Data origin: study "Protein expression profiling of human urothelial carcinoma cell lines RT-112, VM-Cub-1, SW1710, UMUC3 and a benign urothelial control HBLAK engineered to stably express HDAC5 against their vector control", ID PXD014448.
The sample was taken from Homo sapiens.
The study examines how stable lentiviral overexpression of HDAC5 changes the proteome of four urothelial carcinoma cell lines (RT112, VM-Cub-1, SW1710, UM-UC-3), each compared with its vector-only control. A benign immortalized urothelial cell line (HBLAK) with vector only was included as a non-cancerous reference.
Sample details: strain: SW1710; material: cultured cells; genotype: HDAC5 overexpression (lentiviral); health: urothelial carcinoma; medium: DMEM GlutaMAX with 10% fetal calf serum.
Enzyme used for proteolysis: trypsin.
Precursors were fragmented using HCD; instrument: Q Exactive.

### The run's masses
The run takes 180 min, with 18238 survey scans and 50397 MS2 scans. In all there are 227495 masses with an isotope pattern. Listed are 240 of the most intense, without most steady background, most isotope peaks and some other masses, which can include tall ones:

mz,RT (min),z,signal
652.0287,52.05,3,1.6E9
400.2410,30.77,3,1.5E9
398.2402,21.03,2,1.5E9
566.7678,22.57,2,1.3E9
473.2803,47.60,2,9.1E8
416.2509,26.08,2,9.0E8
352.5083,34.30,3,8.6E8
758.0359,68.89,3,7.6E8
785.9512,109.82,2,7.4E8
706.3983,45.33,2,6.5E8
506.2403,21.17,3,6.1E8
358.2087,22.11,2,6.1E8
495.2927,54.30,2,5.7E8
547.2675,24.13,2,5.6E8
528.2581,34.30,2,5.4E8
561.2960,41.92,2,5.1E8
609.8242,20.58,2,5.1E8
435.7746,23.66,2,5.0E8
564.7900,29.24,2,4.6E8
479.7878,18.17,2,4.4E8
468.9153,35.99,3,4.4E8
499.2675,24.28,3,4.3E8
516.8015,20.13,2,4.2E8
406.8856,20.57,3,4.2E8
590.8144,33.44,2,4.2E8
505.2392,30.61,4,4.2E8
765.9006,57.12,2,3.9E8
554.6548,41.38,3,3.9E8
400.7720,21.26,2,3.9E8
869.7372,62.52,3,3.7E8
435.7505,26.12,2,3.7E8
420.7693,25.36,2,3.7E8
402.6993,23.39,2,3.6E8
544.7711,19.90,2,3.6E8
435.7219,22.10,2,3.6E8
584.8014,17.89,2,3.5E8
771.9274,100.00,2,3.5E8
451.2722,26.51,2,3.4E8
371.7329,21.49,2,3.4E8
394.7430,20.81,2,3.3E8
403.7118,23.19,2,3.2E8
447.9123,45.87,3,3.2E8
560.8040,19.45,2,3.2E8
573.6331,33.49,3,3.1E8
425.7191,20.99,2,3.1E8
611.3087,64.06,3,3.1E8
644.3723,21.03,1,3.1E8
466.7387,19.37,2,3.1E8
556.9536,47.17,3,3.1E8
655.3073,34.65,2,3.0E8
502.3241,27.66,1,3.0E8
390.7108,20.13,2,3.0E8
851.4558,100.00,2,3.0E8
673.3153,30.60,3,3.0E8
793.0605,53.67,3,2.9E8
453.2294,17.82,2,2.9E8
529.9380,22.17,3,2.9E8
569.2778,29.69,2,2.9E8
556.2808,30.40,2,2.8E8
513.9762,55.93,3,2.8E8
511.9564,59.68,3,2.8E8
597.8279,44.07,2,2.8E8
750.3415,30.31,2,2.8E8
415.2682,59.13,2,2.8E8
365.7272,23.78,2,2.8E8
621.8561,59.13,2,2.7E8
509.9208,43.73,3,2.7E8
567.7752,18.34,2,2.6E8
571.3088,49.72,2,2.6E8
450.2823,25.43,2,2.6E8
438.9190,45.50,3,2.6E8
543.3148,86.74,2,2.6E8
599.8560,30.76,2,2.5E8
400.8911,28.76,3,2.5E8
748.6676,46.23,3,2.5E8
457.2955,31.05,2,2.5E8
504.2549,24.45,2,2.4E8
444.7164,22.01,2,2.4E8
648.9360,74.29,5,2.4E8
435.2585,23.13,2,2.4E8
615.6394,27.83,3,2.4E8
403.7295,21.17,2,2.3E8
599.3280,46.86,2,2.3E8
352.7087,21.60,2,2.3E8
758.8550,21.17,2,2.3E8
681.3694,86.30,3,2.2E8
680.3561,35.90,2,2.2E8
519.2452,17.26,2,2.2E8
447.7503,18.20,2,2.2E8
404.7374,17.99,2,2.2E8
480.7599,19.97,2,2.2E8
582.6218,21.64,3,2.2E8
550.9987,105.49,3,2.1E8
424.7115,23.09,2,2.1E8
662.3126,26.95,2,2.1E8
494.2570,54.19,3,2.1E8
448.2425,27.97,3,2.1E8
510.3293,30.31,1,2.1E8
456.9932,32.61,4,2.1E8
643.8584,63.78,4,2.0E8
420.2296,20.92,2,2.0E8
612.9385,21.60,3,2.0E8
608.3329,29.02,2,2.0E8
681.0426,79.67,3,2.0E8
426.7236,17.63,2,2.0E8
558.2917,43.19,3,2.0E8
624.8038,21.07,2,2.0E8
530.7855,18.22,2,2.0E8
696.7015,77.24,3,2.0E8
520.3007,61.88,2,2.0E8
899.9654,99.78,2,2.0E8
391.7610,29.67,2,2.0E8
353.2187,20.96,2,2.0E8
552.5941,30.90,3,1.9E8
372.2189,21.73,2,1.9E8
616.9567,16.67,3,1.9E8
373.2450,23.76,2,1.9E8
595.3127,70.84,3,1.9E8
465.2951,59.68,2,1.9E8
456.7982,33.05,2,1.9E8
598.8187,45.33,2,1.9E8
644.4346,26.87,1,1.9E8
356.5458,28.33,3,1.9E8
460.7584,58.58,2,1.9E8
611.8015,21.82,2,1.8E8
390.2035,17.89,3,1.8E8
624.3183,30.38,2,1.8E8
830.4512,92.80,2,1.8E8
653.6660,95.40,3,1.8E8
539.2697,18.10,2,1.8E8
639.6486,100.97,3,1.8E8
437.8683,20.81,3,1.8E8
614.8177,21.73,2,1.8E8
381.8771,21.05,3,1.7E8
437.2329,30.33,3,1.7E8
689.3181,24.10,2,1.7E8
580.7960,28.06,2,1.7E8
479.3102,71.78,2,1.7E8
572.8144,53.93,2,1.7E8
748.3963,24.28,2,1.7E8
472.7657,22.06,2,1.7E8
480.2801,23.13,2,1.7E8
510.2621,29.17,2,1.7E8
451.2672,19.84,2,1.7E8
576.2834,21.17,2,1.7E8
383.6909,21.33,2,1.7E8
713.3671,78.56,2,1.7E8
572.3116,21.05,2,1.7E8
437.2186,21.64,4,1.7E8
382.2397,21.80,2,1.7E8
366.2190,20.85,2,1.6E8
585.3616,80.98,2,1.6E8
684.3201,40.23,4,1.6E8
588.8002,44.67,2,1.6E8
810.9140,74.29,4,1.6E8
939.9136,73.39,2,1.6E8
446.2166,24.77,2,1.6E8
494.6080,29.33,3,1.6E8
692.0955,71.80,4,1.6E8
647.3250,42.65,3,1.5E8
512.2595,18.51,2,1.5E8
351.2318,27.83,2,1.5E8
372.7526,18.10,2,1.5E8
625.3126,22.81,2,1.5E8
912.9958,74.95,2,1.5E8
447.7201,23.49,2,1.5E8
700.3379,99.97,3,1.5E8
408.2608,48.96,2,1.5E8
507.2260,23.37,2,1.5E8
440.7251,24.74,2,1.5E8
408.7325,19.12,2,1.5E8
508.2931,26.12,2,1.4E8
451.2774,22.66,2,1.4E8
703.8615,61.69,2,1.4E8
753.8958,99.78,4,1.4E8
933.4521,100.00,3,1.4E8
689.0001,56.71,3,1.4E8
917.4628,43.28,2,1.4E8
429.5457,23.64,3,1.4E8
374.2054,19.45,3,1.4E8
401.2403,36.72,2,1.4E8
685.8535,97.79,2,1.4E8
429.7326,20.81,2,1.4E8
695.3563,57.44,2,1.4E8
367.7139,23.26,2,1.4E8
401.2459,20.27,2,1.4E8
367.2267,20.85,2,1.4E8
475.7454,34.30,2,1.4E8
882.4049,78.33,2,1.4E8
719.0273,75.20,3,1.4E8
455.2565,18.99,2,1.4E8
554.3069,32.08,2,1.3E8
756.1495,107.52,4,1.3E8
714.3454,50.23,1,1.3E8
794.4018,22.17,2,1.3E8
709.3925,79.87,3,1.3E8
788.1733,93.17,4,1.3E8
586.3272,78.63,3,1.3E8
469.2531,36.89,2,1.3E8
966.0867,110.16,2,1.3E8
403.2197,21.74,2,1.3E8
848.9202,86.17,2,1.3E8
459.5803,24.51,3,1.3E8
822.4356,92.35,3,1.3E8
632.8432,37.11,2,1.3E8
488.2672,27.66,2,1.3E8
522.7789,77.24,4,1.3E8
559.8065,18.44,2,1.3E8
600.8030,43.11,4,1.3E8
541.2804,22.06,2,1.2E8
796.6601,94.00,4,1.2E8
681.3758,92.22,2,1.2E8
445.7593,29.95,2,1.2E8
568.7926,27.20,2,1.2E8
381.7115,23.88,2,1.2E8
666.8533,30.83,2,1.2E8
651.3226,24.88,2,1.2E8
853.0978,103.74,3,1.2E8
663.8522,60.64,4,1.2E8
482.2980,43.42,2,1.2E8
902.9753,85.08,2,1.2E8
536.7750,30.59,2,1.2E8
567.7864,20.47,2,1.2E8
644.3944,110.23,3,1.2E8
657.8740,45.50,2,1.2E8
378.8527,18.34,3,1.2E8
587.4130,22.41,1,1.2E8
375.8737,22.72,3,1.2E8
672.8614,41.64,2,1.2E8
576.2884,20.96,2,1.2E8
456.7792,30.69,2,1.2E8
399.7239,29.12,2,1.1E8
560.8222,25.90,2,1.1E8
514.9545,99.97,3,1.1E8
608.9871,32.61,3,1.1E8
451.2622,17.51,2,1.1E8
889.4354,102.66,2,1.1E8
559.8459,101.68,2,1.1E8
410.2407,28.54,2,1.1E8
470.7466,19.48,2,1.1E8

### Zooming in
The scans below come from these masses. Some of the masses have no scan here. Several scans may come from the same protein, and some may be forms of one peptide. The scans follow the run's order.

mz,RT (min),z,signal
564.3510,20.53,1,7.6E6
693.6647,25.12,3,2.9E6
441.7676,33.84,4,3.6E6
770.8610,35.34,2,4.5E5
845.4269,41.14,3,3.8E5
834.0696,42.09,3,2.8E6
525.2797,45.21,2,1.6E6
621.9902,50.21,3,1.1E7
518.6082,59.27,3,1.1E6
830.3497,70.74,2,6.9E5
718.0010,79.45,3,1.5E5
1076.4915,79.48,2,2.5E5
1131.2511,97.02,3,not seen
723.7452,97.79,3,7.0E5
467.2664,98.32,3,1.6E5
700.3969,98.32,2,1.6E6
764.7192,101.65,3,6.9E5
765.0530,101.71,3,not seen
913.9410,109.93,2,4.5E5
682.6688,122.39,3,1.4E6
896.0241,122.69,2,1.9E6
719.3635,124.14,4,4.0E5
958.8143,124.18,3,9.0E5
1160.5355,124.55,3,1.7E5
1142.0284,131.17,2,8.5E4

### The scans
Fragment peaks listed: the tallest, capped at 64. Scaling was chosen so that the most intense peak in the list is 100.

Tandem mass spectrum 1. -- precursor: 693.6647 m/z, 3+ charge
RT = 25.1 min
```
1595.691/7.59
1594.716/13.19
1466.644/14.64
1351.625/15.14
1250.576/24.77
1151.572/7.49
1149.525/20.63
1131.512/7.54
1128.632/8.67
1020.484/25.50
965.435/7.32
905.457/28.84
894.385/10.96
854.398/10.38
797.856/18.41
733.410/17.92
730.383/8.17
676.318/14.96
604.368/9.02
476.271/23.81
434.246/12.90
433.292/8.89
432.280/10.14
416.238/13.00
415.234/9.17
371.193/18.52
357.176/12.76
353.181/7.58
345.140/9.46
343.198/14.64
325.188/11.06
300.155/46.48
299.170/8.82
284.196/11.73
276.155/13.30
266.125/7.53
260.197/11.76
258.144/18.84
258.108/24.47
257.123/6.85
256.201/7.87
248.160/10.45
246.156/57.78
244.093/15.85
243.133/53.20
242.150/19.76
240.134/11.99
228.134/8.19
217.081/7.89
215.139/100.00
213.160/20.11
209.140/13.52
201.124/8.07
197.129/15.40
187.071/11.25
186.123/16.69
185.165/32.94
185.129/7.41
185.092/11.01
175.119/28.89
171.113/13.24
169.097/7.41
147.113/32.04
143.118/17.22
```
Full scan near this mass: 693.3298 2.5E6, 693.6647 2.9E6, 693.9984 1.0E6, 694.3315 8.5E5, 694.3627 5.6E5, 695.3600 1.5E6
Matched peaks: 147.113 y1 +K | 248.160 y2 +T | 1250.576 y11 | 1351.625 y12 +T | 676.318 y12^2 | 228.134 b4^2 | 299.170 a3
Candidate: QTPKSWTPSMQSEQNTTK
Conf.: 60%
Could also be: nothing close
Protein: Caprin-2 (CAPRIN2, Q6IMN6), if the peptide is right

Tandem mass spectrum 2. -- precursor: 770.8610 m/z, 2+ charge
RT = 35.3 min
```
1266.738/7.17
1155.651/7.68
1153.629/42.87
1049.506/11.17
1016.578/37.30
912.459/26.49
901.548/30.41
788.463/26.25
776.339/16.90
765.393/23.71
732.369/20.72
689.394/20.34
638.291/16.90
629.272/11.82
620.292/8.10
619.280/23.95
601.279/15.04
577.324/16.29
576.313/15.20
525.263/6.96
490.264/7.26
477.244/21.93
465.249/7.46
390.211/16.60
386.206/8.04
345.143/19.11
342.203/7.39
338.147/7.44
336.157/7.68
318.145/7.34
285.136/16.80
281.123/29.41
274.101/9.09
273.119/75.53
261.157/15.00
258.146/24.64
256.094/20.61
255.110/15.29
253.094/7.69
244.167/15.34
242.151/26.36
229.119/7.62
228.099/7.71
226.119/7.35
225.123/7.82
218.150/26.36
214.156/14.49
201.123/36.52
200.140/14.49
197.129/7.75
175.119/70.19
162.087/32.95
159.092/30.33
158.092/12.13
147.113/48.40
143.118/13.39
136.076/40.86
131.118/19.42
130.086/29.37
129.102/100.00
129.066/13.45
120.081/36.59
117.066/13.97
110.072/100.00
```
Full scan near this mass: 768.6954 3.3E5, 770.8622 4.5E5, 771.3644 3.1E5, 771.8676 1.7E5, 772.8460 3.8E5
Matched peaks: 147.113 y1 +K | 218.150 y2 +A | 490.264 y5 +SGQ | 765.393 y7 +FQ | 912.459 y8 +F | 1049.506 y9 +H | 525.263 y9^2 | 274.101 b3 +ASD | 345.143 b4 +A | 629.272 b6 +FH | 776.339 b7 +F | 129.102 y1-H2O | 130.086 y1-NH3 | 200.140 y2-H2O | 201.123 y2-NH3 | 386.206 y4-NH3 | 256.094 b3-H2O | 601.279 a6 | 255.110 int. QSG-H2O | 273.119 int. QSG | 110.072 H immonium | 120.081 F immonium
Candidate: ASDAFHFFQSGQAK
Conf.: 99%
Could also be: nothing close
Protein: Clustered mitochondria protein homolog (CLUH, O75153)

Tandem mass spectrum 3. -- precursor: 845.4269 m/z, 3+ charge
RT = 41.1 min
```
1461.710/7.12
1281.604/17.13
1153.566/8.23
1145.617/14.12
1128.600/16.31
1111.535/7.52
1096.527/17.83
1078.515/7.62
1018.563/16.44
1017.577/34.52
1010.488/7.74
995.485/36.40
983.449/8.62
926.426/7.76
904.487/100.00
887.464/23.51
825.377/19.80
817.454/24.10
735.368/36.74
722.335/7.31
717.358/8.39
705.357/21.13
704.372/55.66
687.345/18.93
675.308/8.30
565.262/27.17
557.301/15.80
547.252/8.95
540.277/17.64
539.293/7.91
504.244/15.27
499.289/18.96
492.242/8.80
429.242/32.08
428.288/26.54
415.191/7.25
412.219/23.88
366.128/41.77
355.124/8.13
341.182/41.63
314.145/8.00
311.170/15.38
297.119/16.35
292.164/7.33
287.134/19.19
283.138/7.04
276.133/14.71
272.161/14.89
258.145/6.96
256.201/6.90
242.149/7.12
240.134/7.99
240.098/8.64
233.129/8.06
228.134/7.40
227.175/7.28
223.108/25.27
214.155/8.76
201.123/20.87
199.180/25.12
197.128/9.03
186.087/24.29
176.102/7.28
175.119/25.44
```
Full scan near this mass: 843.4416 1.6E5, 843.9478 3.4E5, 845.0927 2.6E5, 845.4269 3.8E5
Matched peaks: none made
Candidate: no reliable match

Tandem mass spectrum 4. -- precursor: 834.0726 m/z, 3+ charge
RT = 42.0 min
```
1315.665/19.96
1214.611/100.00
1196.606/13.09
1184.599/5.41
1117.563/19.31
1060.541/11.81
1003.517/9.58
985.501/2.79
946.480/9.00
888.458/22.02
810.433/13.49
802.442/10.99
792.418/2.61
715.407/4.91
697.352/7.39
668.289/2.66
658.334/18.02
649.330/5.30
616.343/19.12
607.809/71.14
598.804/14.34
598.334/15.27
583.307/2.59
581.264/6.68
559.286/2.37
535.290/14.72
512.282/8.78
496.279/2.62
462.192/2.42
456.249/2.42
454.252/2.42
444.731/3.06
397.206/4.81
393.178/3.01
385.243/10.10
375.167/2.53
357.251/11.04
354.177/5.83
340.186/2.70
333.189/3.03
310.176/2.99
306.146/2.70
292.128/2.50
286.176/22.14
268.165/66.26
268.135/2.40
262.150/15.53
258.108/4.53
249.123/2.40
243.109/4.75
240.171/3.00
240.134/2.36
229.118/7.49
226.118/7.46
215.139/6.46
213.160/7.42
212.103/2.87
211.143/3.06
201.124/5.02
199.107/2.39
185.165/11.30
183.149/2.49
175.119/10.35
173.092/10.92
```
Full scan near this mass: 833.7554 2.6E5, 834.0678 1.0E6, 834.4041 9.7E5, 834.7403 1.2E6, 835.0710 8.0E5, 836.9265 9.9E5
Matched peaks: 175.119 y1 +R | 262.150 y2 +S | 333.189 y3 +A | 173.092 b2 +AT | 286.176 b3 +L | 385.243 b4 +V | 268.165 b3-H2O | 496.279 b5-H2O | 583.307 b6-H2O | 357.251 a4 | 212.103 int. PGG | 292.128 int. SGF | 306.146 int. GFT | 375.167 int. VSM(+57.02) | 393.178 int. TSGF
Candidate: ATLVESSTSGFTPGGGGSSVSM(+57.02)IASR
Conf.: 40%
Could also be: nothing close
Protein: Nuclear autoantigenic sperm protein (NASP, P49321), if the peptide is right

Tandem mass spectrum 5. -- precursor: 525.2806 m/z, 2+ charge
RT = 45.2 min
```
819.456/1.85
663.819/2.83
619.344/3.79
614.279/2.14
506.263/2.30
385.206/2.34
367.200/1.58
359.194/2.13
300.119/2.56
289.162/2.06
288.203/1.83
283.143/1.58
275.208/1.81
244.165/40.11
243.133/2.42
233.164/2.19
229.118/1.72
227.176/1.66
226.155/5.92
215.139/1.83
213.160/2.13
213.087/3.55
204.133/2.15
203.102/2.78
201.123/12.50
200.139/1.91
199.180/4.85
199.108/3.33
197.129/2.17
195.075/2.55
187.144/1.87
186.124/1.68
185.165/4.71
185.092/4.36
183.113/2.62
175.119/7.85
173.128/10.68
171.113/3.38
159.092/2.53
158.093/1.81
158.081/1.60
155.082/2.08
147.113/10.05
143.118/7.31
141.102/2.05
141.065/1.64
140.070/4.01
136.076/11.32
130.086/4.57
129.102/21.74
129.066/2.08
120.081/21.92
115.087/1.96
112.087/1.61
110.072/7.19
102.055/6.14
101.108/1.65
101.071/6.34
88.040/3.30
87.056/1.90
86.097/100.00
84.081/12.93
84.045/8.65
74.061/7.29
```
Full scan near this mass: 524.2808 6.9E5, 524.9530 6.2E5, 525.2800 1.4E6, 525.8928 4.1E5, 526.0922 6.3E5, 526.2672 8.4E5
Matched peaks: 147.113 y1 +K | 244.165 y2 +P | 359.194 y3 +D | 506.263 y4 +F | 619.344 y5 +L | 819.456 y7 +SL | 129.102 y1-H2O | 130.086 y1-NH3 | 226.155 y2-H2O | 213.087 b2-H2O | 300.119 b3-H2O | 102.055 a1 | 203.102 a2 | 173.128 int. SL-CO | 183.113 int. SL-H2O | 199.180 int. LL-CO | 201.123 int. SL | 227.176 int. LL | 74.061 T immonium | 84.045 E-H2O immonium | 84.081 K-NH3 immonium | 86.097 L/I immonium | 88.040 D immonium | 101.108 K immonium | 120.081 F immonium
Candidate: ETSLLFDPK
Conf.: 99%
Could also be: nothing close
Protein: Endoplasmic reticulum aminopeptidase 2 (ERAP2, Q6P179)

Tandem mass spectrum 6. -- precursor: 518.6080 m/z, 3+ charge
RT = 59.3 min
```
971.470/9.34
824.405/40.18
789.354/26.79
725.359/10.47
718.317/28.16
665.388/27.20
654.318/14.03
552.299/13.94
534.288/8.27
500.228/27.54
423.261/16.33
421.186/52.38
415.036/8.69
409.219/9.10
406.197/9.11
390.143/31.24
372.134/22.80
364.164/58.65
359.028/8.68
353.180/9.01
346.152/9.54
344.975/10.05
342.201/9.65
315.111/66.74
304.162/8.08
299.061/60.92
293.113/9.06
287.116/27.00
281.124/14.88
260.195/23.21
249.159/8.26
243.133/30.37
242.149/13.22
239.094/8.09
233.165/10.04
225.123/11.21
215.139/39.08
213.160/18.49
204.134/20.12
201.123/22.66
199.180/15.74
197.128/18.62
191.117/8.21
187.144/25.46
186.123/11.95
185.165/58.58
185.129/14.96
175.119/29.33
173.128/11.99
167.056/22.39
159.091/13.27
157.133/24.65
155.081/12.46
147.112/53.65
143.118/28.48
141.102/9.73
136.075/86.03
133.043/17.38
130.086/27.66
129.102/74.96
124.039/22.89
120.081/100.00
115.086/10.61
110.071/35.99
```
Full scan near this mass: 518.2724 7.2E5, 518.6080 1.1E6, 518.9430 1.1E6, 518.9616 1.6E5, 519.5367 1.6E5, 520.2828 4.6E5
Matched peaks: 147.112 y1 +K | 260.195 y2 +L | 423.261 y3 +Y | 552.299 y4 +E | 665.388 y5 +L | 718.317 b6 | 789.354 b7 +A | 129.102 y1-H2O | 130.086 y1-NH3 | 534.288 y4-H2O | 654.318 b6-CH4SO | 725.359 b7-CH4SO | 136.075 Y immonium
Candidate: GM(+15.99)LREDAVLEYLK via the M+1 peak
Conf.: 90%
Could also be: nothing close
Protein: Moesin (MSN, P26038)

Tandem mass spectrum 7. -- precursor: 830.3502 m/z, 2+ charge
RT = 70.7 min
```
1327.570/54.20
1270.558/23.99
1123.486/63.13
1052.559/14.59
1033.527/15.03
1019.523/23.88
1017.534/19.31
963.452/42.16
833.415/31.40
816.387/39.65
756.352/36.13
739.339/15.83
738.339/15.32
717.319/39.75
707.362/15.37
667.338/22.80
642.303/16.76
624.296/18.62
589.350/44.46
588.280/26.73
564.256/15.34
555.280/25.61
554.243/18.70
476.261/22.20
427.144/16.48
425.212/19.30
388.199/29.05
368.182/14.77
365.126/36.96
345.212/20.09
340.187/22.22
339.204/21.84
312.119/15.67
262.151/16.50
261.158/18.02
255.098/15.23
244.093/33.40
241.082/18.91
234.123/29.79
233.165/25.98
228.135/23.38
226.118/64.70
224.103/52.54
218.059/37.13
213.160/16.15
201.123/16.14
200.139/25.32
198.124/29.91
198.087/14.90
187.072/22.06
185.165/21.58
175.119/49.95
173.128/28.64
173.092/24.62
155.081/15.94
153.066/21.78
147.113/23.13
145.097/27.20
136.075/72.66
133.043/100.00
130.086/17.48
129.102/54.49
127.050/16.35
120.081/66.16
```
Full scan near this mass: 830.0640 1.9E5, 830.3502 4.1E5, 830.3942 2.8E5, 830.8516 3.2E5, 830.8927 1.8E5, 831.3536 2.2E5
Matched peaks: 175.119 y1 +R | 262.151 y2 +S | 425.212 y3 +Y | 588.280 y4 +Y | 717.319 y5 +E | 816.387 y6 +V | 963.452 y7 +F | 1123.486 y8 +C(+57.02) | 1270.558 y9 +F | 1327.570 y10 +G | 173.092 b2 +TA | 155.081 b2-H2O | 145.097 a2 | 365.126 int. C(+57.02)GF | 554.243 int. FC(+57.02)FV | 120.081 F immonium | 133.043 C(cam) immonium | 136.075 Y immonium
Candidate: TAC(+57.02)GFC(+57.02)FVEYYSR
Conf.: 99%
Could also be: nothing close
Protein: Nuclear cap-binding protein subunit 2 (NCBP2, P52298)

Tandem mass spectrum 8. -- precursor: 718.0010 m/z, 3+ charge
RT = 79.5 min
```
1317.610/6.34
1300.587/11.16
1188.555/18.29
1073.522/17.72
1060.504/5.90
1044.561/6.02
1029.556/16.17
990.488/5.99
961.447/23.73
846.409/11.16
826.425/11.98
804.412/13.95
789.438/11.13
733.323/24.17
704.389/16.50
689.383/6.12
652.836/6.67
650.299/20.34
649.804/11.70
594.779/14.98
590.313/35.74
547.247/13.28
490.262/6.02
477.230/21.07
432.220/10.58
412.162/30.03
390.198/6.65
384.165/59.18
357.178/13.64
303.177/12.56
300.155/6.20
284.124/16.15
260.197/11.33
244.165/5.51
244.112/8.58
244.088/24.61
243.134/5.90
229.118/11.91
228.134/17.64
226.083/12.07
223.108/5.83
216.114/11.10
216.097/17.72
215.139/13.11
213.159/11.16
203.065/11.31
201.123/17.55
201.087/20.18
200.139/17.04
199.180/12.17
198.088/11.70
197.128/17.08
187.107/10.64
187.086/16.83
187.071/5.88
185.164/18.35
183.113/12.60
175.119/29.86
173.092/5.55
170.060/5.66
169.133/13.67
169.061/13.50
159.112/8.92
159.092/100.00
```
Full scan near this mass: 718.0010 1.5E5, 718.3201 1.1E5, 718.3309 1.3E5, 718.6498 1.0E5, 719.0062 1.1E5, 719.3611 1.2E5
Matched peaks: 175.119 y1 +R | 303.177 y2 +Q | 432.220 y3 +E | 547.247 y4 +D | 733.323 y5 +W | 846.409 y6 +I | 1060.504 y8 +VD | 1188.555 y9 +Q | 594.779 y9^2 | 201.087 b2 +EA | 300.155 b3 +V | 649.804 y10-H2O^2 | 650.299 y10-NH3^2 | 173.092 a2 | 159.092 W immonium
Candidate: EAVFATC(+57.02)GQQVDIWDEQR
Conf.: 99%
Could also be: nothing close
Protein: DDB1- and CUL4-associated factor 13 (DCAF13, Q9NV06)

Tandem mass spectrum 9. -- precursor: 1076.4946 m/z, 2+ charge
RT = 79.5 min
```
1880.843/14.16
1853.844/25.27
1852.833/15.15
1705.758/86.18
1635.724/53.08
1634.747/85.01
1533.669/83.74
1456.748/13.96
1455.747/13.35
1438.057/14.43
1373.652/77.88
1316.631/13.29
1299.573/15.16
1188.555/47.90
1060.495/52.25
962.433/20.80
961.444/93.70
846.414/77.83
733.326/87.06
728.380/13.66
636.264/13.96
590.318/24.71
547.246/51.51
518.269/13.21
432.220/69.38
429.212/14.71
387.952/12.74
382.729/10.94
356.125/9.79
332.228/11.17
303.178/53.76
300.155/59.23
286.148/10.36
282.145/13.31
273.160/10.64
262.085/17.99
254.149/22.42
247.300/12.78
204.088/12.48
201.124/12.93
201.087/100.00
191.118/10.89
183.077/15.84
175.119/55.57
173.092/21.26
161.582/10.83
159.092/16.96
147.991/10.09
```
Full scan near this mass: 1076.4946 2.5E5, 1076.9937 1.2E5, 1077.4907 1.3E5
Same neutral mass as scan 8, in a different charge state and at about the same time. Recurring here: scan 8's y1, y2, y3, y4, y5, y6, y8 and y9.
Matched peaks: 175.119 y1 +R | 303.178 y2 +Q | 432.220 y3 +E | 547.246 y4 +D | 733.326 y5 +W | 846.414 y6 +I | 961.444 y7 +D | 1060.495 y8 +V | 1188.555 y9 +Q | 1316.631 y10 +Q | 1373.652 y11 +G | 1533.669 y12 +C(+57.02) | 1634.747 y13 +T | 1705.758 y14 +A | 1852.833 y15 +F | 201.087 b2 +EA | 300.155 b3 +V | 518.269 b5 +FA | 286.148 y2-NH3 | 1299.573 y10-NH3 | 183.077 b2-H2O | 282.145 b3-H2O | 429.212 b4-H2O | 173.092 a2 | 262.085 int. TC(+57.02) | 159.092 W immonium | 1853.844 y15 13C
Candidate: EAVFATC(+57.02)GQQVDIWDEQR
Conf.: 99%
Could also be: nothing close
Protein: DDB1- and CUL4-associated factor 13 (DCAF13, Q9NV06)

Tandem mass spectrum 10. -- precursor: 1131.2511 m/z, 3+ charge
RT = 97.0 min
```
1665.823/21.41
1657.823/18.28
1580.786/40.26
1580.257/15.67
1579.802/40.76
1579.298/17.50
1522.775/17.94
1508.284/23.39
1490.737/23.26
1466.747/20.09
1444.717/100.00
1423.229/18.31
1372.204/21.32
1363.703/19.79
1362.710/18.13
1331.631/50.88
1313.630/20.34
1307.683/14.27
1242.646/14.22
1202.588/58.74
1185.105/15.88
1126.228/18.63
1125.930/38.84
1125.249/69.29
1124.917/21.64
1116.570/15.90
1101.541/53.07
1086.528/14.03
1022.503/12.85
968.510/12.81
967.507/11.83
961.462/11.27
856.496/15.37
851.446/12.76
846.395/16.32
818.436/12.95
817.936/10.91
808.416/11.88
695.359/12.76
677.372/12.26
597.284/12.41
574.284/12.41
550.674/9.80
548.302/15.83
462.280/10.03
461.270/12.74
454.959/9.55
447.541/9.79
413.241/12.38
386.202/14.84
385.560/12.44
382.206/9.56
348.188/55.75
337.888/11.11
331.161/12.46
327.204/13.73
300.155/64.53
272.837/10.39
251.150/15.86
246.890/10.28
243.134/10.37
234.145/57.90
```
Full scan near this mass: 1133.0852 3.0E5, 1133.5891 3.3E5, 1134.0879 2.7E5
Matched peaks: 234.145 y2 +SK | 348.188 y3 +N | 461.270 y4 +L | 548.302 y5 +S | 1022.503 y10 | 817.936 y15^2 | 300.155 b3 +GIE | 413.241 b4 +I | 1116.570 b10 | 1185.105 b21^2 | 1579.298 b29^2 | 331.161 y3-NH3 | 1362.710 b25-H2O^2 | 1124.917 precursor-H2O^3 | 1125.249 precursor-NH3^3 | 386.202 int. LNSA | 818.436 y15^2 13C | 1579.802 b29^2 13C
Candidate: GIEILTDMSRPVELSDRETLLNSATTSLNSK via the M+1 peak
Conf.: 35%
Could also be: GIEILTDMSRPVELSDRETLLN(+0.98)SATTSLNSK - 30%
Deamidation and a 13C precursor both add about 1 Da.
Protein: T-complex protein 1 subunit delta (CCT4, P50991), if the peptide is right

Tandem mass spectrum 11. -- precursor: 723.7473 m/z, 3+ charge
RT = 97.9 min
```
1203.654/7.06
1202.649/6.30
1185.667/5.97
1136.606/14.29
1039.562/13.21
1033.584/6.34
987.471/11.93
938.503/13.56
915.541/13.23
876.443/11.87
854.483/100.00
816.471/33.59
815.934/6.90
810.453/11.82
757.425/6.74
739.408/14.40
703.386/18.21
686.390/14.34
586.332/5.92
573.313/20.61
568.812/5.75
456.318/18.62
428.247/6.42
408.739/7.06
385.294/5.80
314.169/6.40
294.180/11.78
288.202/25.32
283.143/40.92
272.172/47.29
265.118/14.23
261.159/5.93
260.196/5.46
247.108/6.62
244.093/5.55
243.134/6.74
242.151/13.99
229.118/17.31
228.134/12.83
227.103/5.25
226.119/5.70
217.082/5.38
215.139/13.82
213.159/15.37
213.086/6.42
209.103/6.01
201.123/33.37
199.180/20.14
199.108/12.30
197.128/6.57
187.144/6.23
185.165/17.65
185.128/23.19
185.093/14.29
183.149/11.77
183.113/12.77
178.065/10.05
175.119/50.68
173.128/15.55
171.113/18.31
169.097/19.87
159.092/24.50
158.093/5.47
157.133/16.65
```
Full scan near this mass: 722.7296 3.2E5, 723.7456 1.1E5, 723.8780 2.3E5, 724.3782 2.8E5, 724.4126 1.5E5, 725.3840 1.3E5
Matched peaks: 175.119 y1 +R | 573.313 y6 | 686.390 y7 +L | 757.425 y8 +A | 854.483 y9 +P | 209.103 b2 +AH | 703.386 b7 | 816.471 b8 +L | 408.739 b8^2 | 915.541 b9 +V | 1202.649 b12 +TDA | 158.093 y1-NH3 | 1136.606 y12-NH3 | 228.134 int. GLG | 242.151 int. ALG | 1203.654 b12 13C
Candidate: AHPQGLVLVTDAIPALGLGNGR
Conf.: 90%
Could also be: nothing close
Protein: N-acetylglucosamine-6-phosphate deacetylase (AMDHD2, Q9Y303)

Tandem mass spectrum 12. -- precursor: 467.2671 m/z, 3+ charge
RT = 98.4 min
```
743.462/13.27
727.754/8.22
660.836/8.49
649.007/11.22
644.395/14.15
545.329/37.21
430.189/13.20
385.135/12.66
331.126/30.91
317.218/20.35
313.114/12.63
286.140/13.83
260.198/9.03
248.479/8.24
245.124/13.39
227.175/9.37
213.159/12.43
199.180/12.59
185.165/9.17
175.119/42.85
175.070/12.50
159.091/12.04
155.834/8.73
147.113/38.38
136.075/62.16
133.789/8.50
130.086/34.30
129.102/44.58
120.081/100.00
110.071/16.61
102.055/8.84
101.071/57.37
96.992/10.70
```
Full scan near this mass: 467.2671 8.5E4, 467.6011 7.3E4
Matched peaks: 147.113 y1 +K | 260.198 y2 +L | 317.218 y3 +G | 545.329 y5 +LD | 644.395 y6 +V | 743.462 y7 +V | 331.126 b3 +DSQ | 430.189 b4 +V | 129.102 y1-H2O | 130.086 y1-NH3 | 313.114 b3-H2O | 175.070 a2 | 286.140 int. LDG | 101.071 Q immonium
Candidate: DSQVVQVVLDGLK
Conf.: 99%
Could also be: nothing close
Protein: Importin subunit alpha-4 (KPNA3, O00505)

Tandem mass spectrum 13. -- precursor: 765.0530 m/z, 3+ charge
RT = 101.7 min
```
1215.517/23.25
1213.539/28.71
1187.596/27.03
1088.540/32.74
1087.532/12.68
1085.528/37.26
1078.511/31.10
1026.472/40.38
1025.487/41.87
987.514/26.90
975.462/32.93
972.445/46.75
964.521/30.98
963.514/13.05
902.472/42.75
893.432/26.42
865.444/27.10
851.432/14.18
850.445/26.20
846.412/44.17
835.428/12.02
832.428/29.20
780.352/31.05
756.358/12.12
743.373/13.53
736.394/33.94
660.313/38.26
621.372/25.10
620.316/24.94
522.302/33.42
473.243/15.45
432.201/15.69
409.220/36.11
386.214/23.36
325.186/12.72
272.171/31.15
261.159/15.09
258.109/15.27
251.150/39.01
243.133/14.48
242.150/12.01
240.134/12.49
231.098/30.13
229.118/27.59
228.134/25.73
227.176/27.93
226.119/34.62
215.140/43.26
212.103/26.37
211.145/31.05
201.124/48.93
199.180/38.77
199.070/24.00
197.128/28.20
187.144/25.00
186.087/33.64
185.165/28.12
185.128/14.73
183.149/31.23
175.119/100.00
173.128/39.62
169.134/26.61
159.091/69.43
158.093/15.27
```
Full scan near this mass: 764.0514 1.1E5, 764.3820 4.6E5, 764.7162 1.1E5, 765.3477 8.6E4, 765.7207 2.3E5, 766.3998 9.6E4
Matched peaks: 175.119 y1 +R | 272.171 y2 +P | 432.201 y3 +C(+57.02) | 660.313 y5 +VE | 846.412 y7 +SV | 975.462 y8 +E | 1088.540 y9 +I | 1187.596 y10 +V | 186.087 b2 +NA | 158.093 a2
Candidate: NAEQVSFNTIVIESVVEC(+57.02)PR via the M+2 peak
Conf.: 85%
Could also be: nothing close
Protein: Teneurin-3 (TENM3, Q9P273)

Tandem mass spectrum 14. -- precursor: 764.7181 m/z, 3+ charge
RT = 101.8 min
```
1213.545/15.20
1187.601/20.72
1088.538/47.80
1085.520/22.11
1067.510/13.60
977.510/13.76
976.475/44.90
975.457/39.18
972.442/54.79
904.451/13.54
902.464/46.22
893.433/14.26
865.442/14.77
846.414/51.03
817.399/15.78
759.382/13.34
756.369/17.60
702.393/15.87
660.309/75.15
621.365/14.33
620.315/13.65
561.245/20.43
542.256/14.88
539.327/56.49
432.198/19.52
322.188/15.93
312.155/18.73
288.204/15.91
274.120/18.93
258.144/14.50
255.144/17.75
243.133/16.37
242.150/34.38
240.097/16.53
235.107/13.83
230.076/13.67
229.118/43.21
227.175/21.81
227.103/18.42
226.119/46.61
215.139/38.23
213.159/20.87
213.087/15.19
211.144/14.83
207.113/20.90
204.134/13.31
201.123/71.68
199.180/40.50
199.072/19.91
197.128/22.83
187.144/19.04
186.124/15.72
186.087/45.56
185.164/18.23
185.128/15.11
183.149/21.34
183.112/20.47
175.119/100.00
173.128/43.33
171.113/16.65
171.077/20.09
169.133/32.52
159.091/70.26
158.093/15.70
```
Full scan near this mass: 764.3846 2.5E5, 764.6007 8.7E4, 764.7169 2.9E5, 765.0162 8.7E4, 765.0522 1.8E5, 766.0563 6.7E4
Matched peaks: 175.119 y1 +R | 432.198 y3 +C(+57.02)P | 561.245 y4 +E | 660.309 y5 +V | 759.382 y6 +V | 846.414 y7 +S | 975.457 y8 +E | 1088.538 y9 +I | 1187.601 y10 +V | 186.087 b2 +NA | 542.256 b5 +EQV | 255.144 y2-NH3 | 158.093 a2
Candidate: NAEQVSFNTIVIESVVEC(+57.02)PR via the M+1 peak
Conf.: 98%
Could also be: nothing close
Protein: Teneurin-3 (TENM3, Q9P273)

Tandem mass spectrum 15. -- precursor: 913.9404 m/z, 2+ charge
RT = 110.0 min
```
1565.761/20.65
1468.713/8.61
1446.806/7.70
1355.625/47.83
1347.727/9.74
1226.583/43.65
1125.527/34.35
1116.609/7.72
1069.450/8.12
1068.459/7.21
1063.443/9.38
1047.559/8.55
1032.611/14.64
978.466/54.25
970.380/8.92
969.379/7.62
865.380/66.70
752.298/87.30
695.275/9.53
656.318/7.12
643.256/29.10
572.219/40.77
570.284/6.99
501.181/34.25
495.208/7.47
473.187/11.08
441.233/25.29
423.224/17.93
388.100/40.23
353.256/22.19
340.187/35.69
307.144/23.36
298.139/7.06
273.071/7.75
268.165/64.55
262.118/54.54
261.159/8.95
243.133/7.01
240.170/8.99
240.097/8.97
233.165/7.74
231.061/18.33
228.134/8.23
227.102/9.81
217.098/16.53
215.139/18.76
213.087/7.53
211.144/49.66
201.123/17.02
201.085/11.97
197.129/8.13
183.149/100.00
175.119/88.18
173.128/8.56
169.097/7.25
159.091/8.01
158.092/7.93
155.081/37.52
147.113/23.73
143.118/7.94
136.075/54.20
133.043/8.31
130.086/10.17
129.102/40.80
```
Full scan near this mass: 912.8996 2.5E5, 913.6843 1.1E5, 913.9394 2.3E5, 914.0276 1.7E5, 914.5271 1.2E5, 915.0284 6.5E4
Matched peaks: 175.119 y1 +R | 695.275 y6 | 752.298 y7 +G | 865.380 y8 +L | 978.466 y9 +L | 1125.527 y10 +F | 1226.583 y11 +T | 1355.625 y12 +E | 1468.713 y13 +I | 1565.761 y14 +P | 262.118 b2 +FN | 158.092 y1-NH3 | 340.187 int. PIE | 441.233 int. PIET | 133.043 C(cam) immonium
Candidate: FNPIETFLLGSC(+57.02)ASDR
Conf.: 99%
Could also be: nothing close
Protein: DDB1- and CUL4-associated factor 13 (DCAF13, Q9NV06)

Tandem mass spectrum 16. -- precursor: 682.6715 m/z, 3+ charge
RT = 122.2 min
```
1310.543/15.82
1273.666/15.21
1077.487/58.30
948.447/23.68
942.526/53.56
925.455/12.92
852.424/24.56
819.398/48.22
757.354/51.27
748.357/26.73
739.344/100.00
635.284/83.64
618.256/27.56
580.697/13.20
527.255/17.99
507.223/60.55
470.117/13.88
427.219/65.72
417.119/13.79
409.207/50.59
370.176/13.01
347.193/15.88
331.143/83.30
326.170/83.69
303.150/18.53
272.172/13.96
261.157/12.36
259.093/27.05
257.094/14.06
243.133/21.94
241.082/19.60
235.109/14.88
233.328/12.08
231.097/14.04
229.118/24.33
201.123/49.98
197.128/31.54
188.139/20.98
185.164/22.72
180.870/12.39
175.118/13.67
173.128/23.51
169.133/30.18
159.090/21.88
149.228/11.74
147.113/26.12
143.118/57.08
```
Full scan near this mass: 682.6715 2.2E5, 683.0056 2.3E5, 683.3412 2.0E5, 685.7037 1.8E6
Matched peaks: 147.113 y1 +K | 347.193 y3 +AE | 507.223 y4 +C(+57.02) | 635.284 y5 +Q | 748.357 y6 +I | 819.398 y7 +A | 948.447 y8 +E | 1077.487 y9 +E | 331.143 b2 +(+57.02)-IC(+57.02) | 757.354 b6 | 618.256 y5-NH3 | 739.344 b6-H2O | 852.424 b7-H2O | 143.118 a1 | 303.150 a2 | 169.133 int. PV-CO | 197.128 int. PV | 201.123 int. VE-CO | 229.118 int. VE | 231.097 int. ET | 241.082 int. EE-H2O | 259.093 int. EE | 326.170 int. PVE | 427.219 int. PVET
Candidate: (+57.02)-IC(+57.02)PVETLVEEAIQC(+57.02)AEK
Conf.: 90%
Could also be: nothing close
Protein: Enoyl-CoA hydratase, mitochondrial (ECHS1, P30084)

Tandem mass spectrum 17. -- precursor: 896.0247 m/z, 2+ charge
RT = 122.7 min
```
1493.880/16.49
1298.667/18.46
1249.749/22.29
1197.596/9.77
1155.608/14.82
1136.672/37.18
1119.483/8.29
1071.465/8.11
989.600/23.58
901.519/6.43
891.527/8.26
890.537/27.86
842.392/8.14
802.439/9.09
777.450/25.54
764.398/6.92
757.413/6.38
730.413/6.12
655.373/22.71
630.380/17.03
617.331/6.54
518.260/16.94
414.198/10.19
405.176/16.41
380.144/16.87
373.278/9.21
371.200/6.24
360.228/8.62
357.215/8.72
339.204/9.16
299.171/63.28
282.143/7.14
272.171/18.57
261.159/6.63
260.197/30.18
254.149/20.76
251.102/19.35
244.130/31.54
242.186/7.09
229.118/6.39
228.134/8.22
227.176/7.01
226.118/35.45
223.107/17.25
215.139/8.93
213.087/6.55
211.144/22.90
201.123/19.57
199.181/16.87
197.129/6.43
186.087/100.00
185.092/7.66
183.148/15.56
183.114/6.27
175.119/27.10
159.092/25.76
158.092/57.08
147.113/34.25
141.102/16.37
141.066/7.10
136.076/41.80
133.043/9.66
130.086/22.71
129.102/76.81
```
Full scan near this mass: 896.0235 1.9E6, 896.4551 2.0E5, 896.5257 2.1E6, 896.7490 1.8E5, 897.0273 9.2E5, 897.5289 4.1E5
Matched peaks: 147.113 y1 +K | 260.197 y2 +L | 373.278 y3 +I | 630.380 y6 +GAE | 777.450 y7 +F | 890.537 y8 +L | 989.600 y9 +V | 1136.672 y10 +F | 1249.749 y11 +L | 186.087 b2 +NA | 299.171 b3 +I | 414.198 b4 +D | 655.373 b6 +KL | 802.439 b7 +F | 901.519 b8 +V | 129.102 y1-H2O | 130.086 y1-NH3 | 242.186 y2-H2O | 282.143 b3-NH3 | 158.092 a2 | 199.181 int. IL-CO | 201.123 int. ID-CO | 227.176 int. IL | 229.118 int. ID | 244.130 int. DK | 261.159 int. LF | 357.215 int. IDK | 360.228 int. LFV | 405.176 int. FGAE
Candidate: NAIDKLFVLFGAEILK
Conf.: 99%
Could also be: nothing close
Protein: Transaldolase (TALDO1, P37837)

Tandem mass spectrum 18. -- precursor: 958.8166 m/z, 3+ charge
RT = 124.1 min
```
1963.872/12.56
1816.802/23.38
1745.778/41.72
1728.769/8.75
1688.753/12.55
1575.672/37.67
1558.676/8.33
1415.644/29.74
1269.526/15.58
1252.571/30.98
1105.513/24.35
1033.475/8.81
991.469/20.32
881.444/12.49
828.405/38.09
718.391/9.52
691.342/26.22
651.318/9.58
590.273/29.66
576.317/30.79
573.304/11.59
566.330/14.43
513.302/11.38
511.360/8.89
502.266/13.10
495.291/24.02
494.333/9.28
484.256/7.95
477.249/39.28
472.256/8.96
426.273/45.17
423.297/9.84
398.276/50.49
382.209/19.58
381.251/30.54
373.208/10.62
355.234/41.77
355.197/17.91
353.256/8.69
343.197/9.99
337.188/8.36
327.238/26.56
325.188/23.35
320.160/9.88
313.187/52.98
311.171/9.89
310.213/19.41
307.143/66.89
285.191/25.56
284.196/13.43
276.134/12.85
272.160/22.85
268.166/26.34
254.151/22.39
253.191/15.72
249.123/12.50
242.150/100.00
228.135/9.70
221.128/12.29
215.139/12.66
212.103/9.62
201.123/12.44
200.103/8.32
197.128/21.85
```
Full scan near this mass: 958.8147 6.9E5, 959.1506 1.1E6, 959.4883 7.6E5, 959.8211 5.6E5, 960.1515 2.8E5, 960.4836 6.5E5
Matched peaks: 307.143 y2 +C(+57.02)K | 477.249 y4 +GI | 576.317 y5 +V | 691.342 y6 +D | 828.405 y7 +H | 991.469 y8 +Y | 1105.513 y9 +N | 1252.571 y10 +F | 1415.644 y11 +Y | 1575.672 y12 +C(+57.02) | 1688.753 y13 +L | 1745.778 y14 +G | 1816.802 y15 +A | 1963.872 y16 +F | 242.150 b3 +AGL | 355.234 b4 +L | 426.273 b5 +A | 1728.769 y14-NH3 | 327.238 a4 | 398.276 a5 | 197.128 int. LT-H2O | 201.123 int. LS | 215.139 int. LT | 221.128 int. TF-CO | 249.123 int. TF | 254.151 int. ALS-H2O | 272.160 int. ALS | 276.134 int. FAG | 284.196 int. GLL | 320.160 int. TFA | 343.197 int. ALSA | 373.208 int. SALT
Candidate: AGLLALSALTFAGLC(+57.02)YFNYHDVGIC(+57.02)K
Conf.: 98%
Could also be: nothing close
Protein: Succinate dehydrogenase [ubiquinone] cytochrome b small subunit, mitochondrial (SDHD, O14521)

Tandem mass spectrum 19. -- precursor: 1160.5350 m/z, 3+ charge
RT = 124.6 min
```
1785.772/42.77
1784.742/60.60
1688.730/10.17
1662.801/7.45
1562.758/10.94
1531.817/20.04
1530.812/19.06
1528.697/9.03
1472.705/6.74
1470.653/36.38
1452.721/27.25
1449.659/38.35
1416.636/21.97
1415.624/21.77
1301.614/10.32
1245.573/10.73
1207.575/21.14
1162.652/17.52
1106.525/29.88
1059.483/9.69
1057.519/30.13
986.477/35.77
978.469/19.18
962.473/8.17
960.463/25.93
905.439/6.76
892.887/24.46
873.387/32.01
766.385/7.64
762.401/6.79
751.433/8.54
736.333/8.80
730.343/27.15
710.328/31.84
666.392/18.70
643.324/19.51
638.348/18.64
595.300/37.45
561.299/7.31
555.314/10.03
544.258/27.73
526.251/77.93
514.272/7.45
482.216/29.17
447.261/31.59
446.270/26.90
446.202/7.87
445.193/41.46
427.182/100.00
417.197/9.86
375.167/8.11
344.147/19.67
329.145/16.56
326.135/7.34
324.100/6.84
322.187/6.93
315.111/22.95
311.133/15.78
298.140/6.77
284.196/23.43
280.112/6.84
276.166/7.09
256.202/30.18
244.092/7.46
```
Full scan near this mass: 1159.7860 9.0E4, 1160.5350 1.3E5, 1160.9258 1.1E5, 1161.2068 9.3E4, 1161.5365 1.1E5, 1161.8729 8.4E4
Matched peaks: 514.272 y4 | 643.324 y5 +E | 730.343 y6 +S | 1059.483 y9 +DVD | 1245.573 y10 +W | 1470.653 y13 +PGA | 1784.742 y16 +PGC(+57.02) | 892.887 y16^2 | 284.196 b2 +(+57.02)-IL | 447.261 b3 +Y | 762.401 b6 +LDS | 978.469 b8 +SE | 960.463 b8-H2O | 256.202 a2 | 315.111 int. PGC(+57.02) | 417.197 int. SSEI
Candidate: (+57.02)-ILYLDSSEIC(+57.02)FPTVPGC(+57.02)PGAWDVDSENPQR
Conf.: 35%
Could also be: nothing close
Protein: Extended synaptotagmin-1 (ESYT1, Q9BSJ8), if the peptide is right

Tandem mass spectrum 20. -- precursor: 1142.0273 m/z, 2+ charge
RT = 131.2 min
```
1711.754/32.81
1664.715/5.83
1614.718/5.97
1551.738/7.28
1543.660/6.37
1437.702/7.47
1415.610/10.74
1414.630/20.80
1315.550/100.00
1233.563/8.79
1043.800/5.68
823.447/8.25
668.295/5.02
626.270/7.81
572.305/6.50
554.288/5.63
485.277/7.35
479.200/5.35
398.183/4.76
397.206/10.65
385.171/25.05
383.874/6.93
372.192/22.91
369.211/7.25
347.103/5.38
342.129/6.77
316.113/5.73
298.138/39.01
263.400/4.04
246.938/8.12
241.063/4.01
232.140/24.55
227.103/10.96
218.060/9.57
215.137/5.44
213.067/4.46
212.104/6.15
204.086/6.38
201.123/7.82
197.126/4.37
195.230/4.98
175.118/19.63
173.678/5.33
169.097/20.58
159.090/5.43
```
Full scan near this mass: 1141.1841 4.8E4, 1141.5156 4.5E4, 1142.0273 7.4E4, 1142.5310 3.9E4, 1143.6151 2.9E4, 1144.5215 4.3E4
Matched peaks: 175.118 y1 +R | 479.200 y4 +SGC(+57.02) | 626.270 y5 +F | 1315.550 y10 | 1414.630 y11 +V | 1543.660 y12 +E | 1614.718 y13 +A | 1711.754 y14 +P | 372.192 b3 +(-17.03)-QFL | 485.277 b4 +L | 572.305 b5 +S | 554.288 b5-H2O | 169.097 int. PA | 197.126 int. VP | 201.123 int. LS | 212.104 int. PN | 218.060 int. GC(+57.02) | 298.138 int. PAE | 369.211 int. LSPA | 385.171 int. SPAE | 397.206 int. PAEV | 398.183 int. PNW | 159.090 W immonium
Candidate: (-17.03)-QFLLSPAEVPNWYEFSGC(+57.02)R
Conf.: 99%
Could also be: nothing close
Protein: Beta/gamma crystallin domain-containing protein 1 (CRYBG1, Q9Y4K1)

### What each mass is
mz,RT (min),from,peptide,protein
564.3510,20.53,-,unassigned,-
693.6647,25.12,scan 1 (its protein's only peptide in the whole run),QTPKSWTPSMQSEQNTTK (uncertain),"CAPRIN2, if the peptide is right (rests on one peptide)"
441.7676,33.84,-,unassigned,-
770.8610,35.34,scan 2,ASDAFHFFQSGQAK,CLUH
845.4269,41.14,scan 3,unassigned,-
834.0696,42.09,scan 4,ATLVESSTSGFTPGGGGSSVSM(+57.02)IASR (only a guess),"NASP, if the peptide is right"
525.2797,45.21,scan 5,ETSLLFDPK,ERAP2
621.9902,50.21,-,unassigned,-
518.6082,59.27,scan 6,GM(+15.99)LREDAVLEYLK via the M+1 peak,MSN
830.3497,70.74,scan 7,TAC(+57.02)GFC(+57.02)FVEYYSR,NCBP2
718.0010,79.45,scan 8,EAVFATC(+57.02)GQQVDIWDEQR,DCAF13
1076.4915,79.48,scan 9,EAVFATC(+57.02)GQQVDIWDEQR,DCAF13
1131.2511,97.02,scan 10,GIEILTDMSRPVELSDRETLLNSATTSLNSK via the M+1 peak (only a guess),"CCT4, if the peptide is right"
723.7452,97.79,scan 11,AHPQGLVLVTDAIPALGLGNGR,AMDHD2
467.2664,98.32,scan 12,DSQVVQVVLDGLK,KPNA3
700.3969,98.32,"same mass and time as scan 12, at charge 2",DSQVVQVVLDGLK,KPNA3
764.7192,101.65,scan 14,NAEQVSFNTIVIESVVEC(+57.02)PR via the M+1 peak,TENM3
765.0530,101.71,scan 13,NAEQVSFNTIVIESVVEC(+57.02)PR via the M+2 peak,TENM3
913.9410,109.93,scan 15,FNPIETFLLGSC(+57.02)ASDR,DCAF13
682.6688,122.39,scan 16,(+57.02)-IC(+57.02)PVETLVEEAIQC(+57.02)AEK,ECHS1
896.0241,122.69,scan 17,NAIDKLFVLFGAEILK,TALDO1
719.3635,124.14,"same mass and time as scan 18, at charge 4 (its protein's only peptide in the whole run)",AGLLALSALTFAGLC(+57.02)YFNYHDVGIC(+57.02)K,SDHD (rests on one peptide)
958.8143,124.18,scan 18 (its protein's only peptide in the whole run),AGLLALSALTFAGLC(+57.02)YFNYHDVGIC(+57.02)K,SDHD (rests on one peptide)
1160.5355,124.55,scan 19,(+57.02)-ILYLDSSEIC(+57.02)FPTVPGC(+57.02)PGAWDVDSENPQR (only a guess),"ESYT1, if the peptide is right"
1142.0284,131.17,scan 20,(-17.03)-QFLLSPAEVPNWYEFSGC(+57.02)R,CRYBG1

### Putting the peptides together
- Scans 8, 9 and 15: 2 peptides of DDB1- and CUL4-associated factor 13 (DCAF13, Q9NV06). These scans cover residues 168-185 and 204-219 of its 445 residues.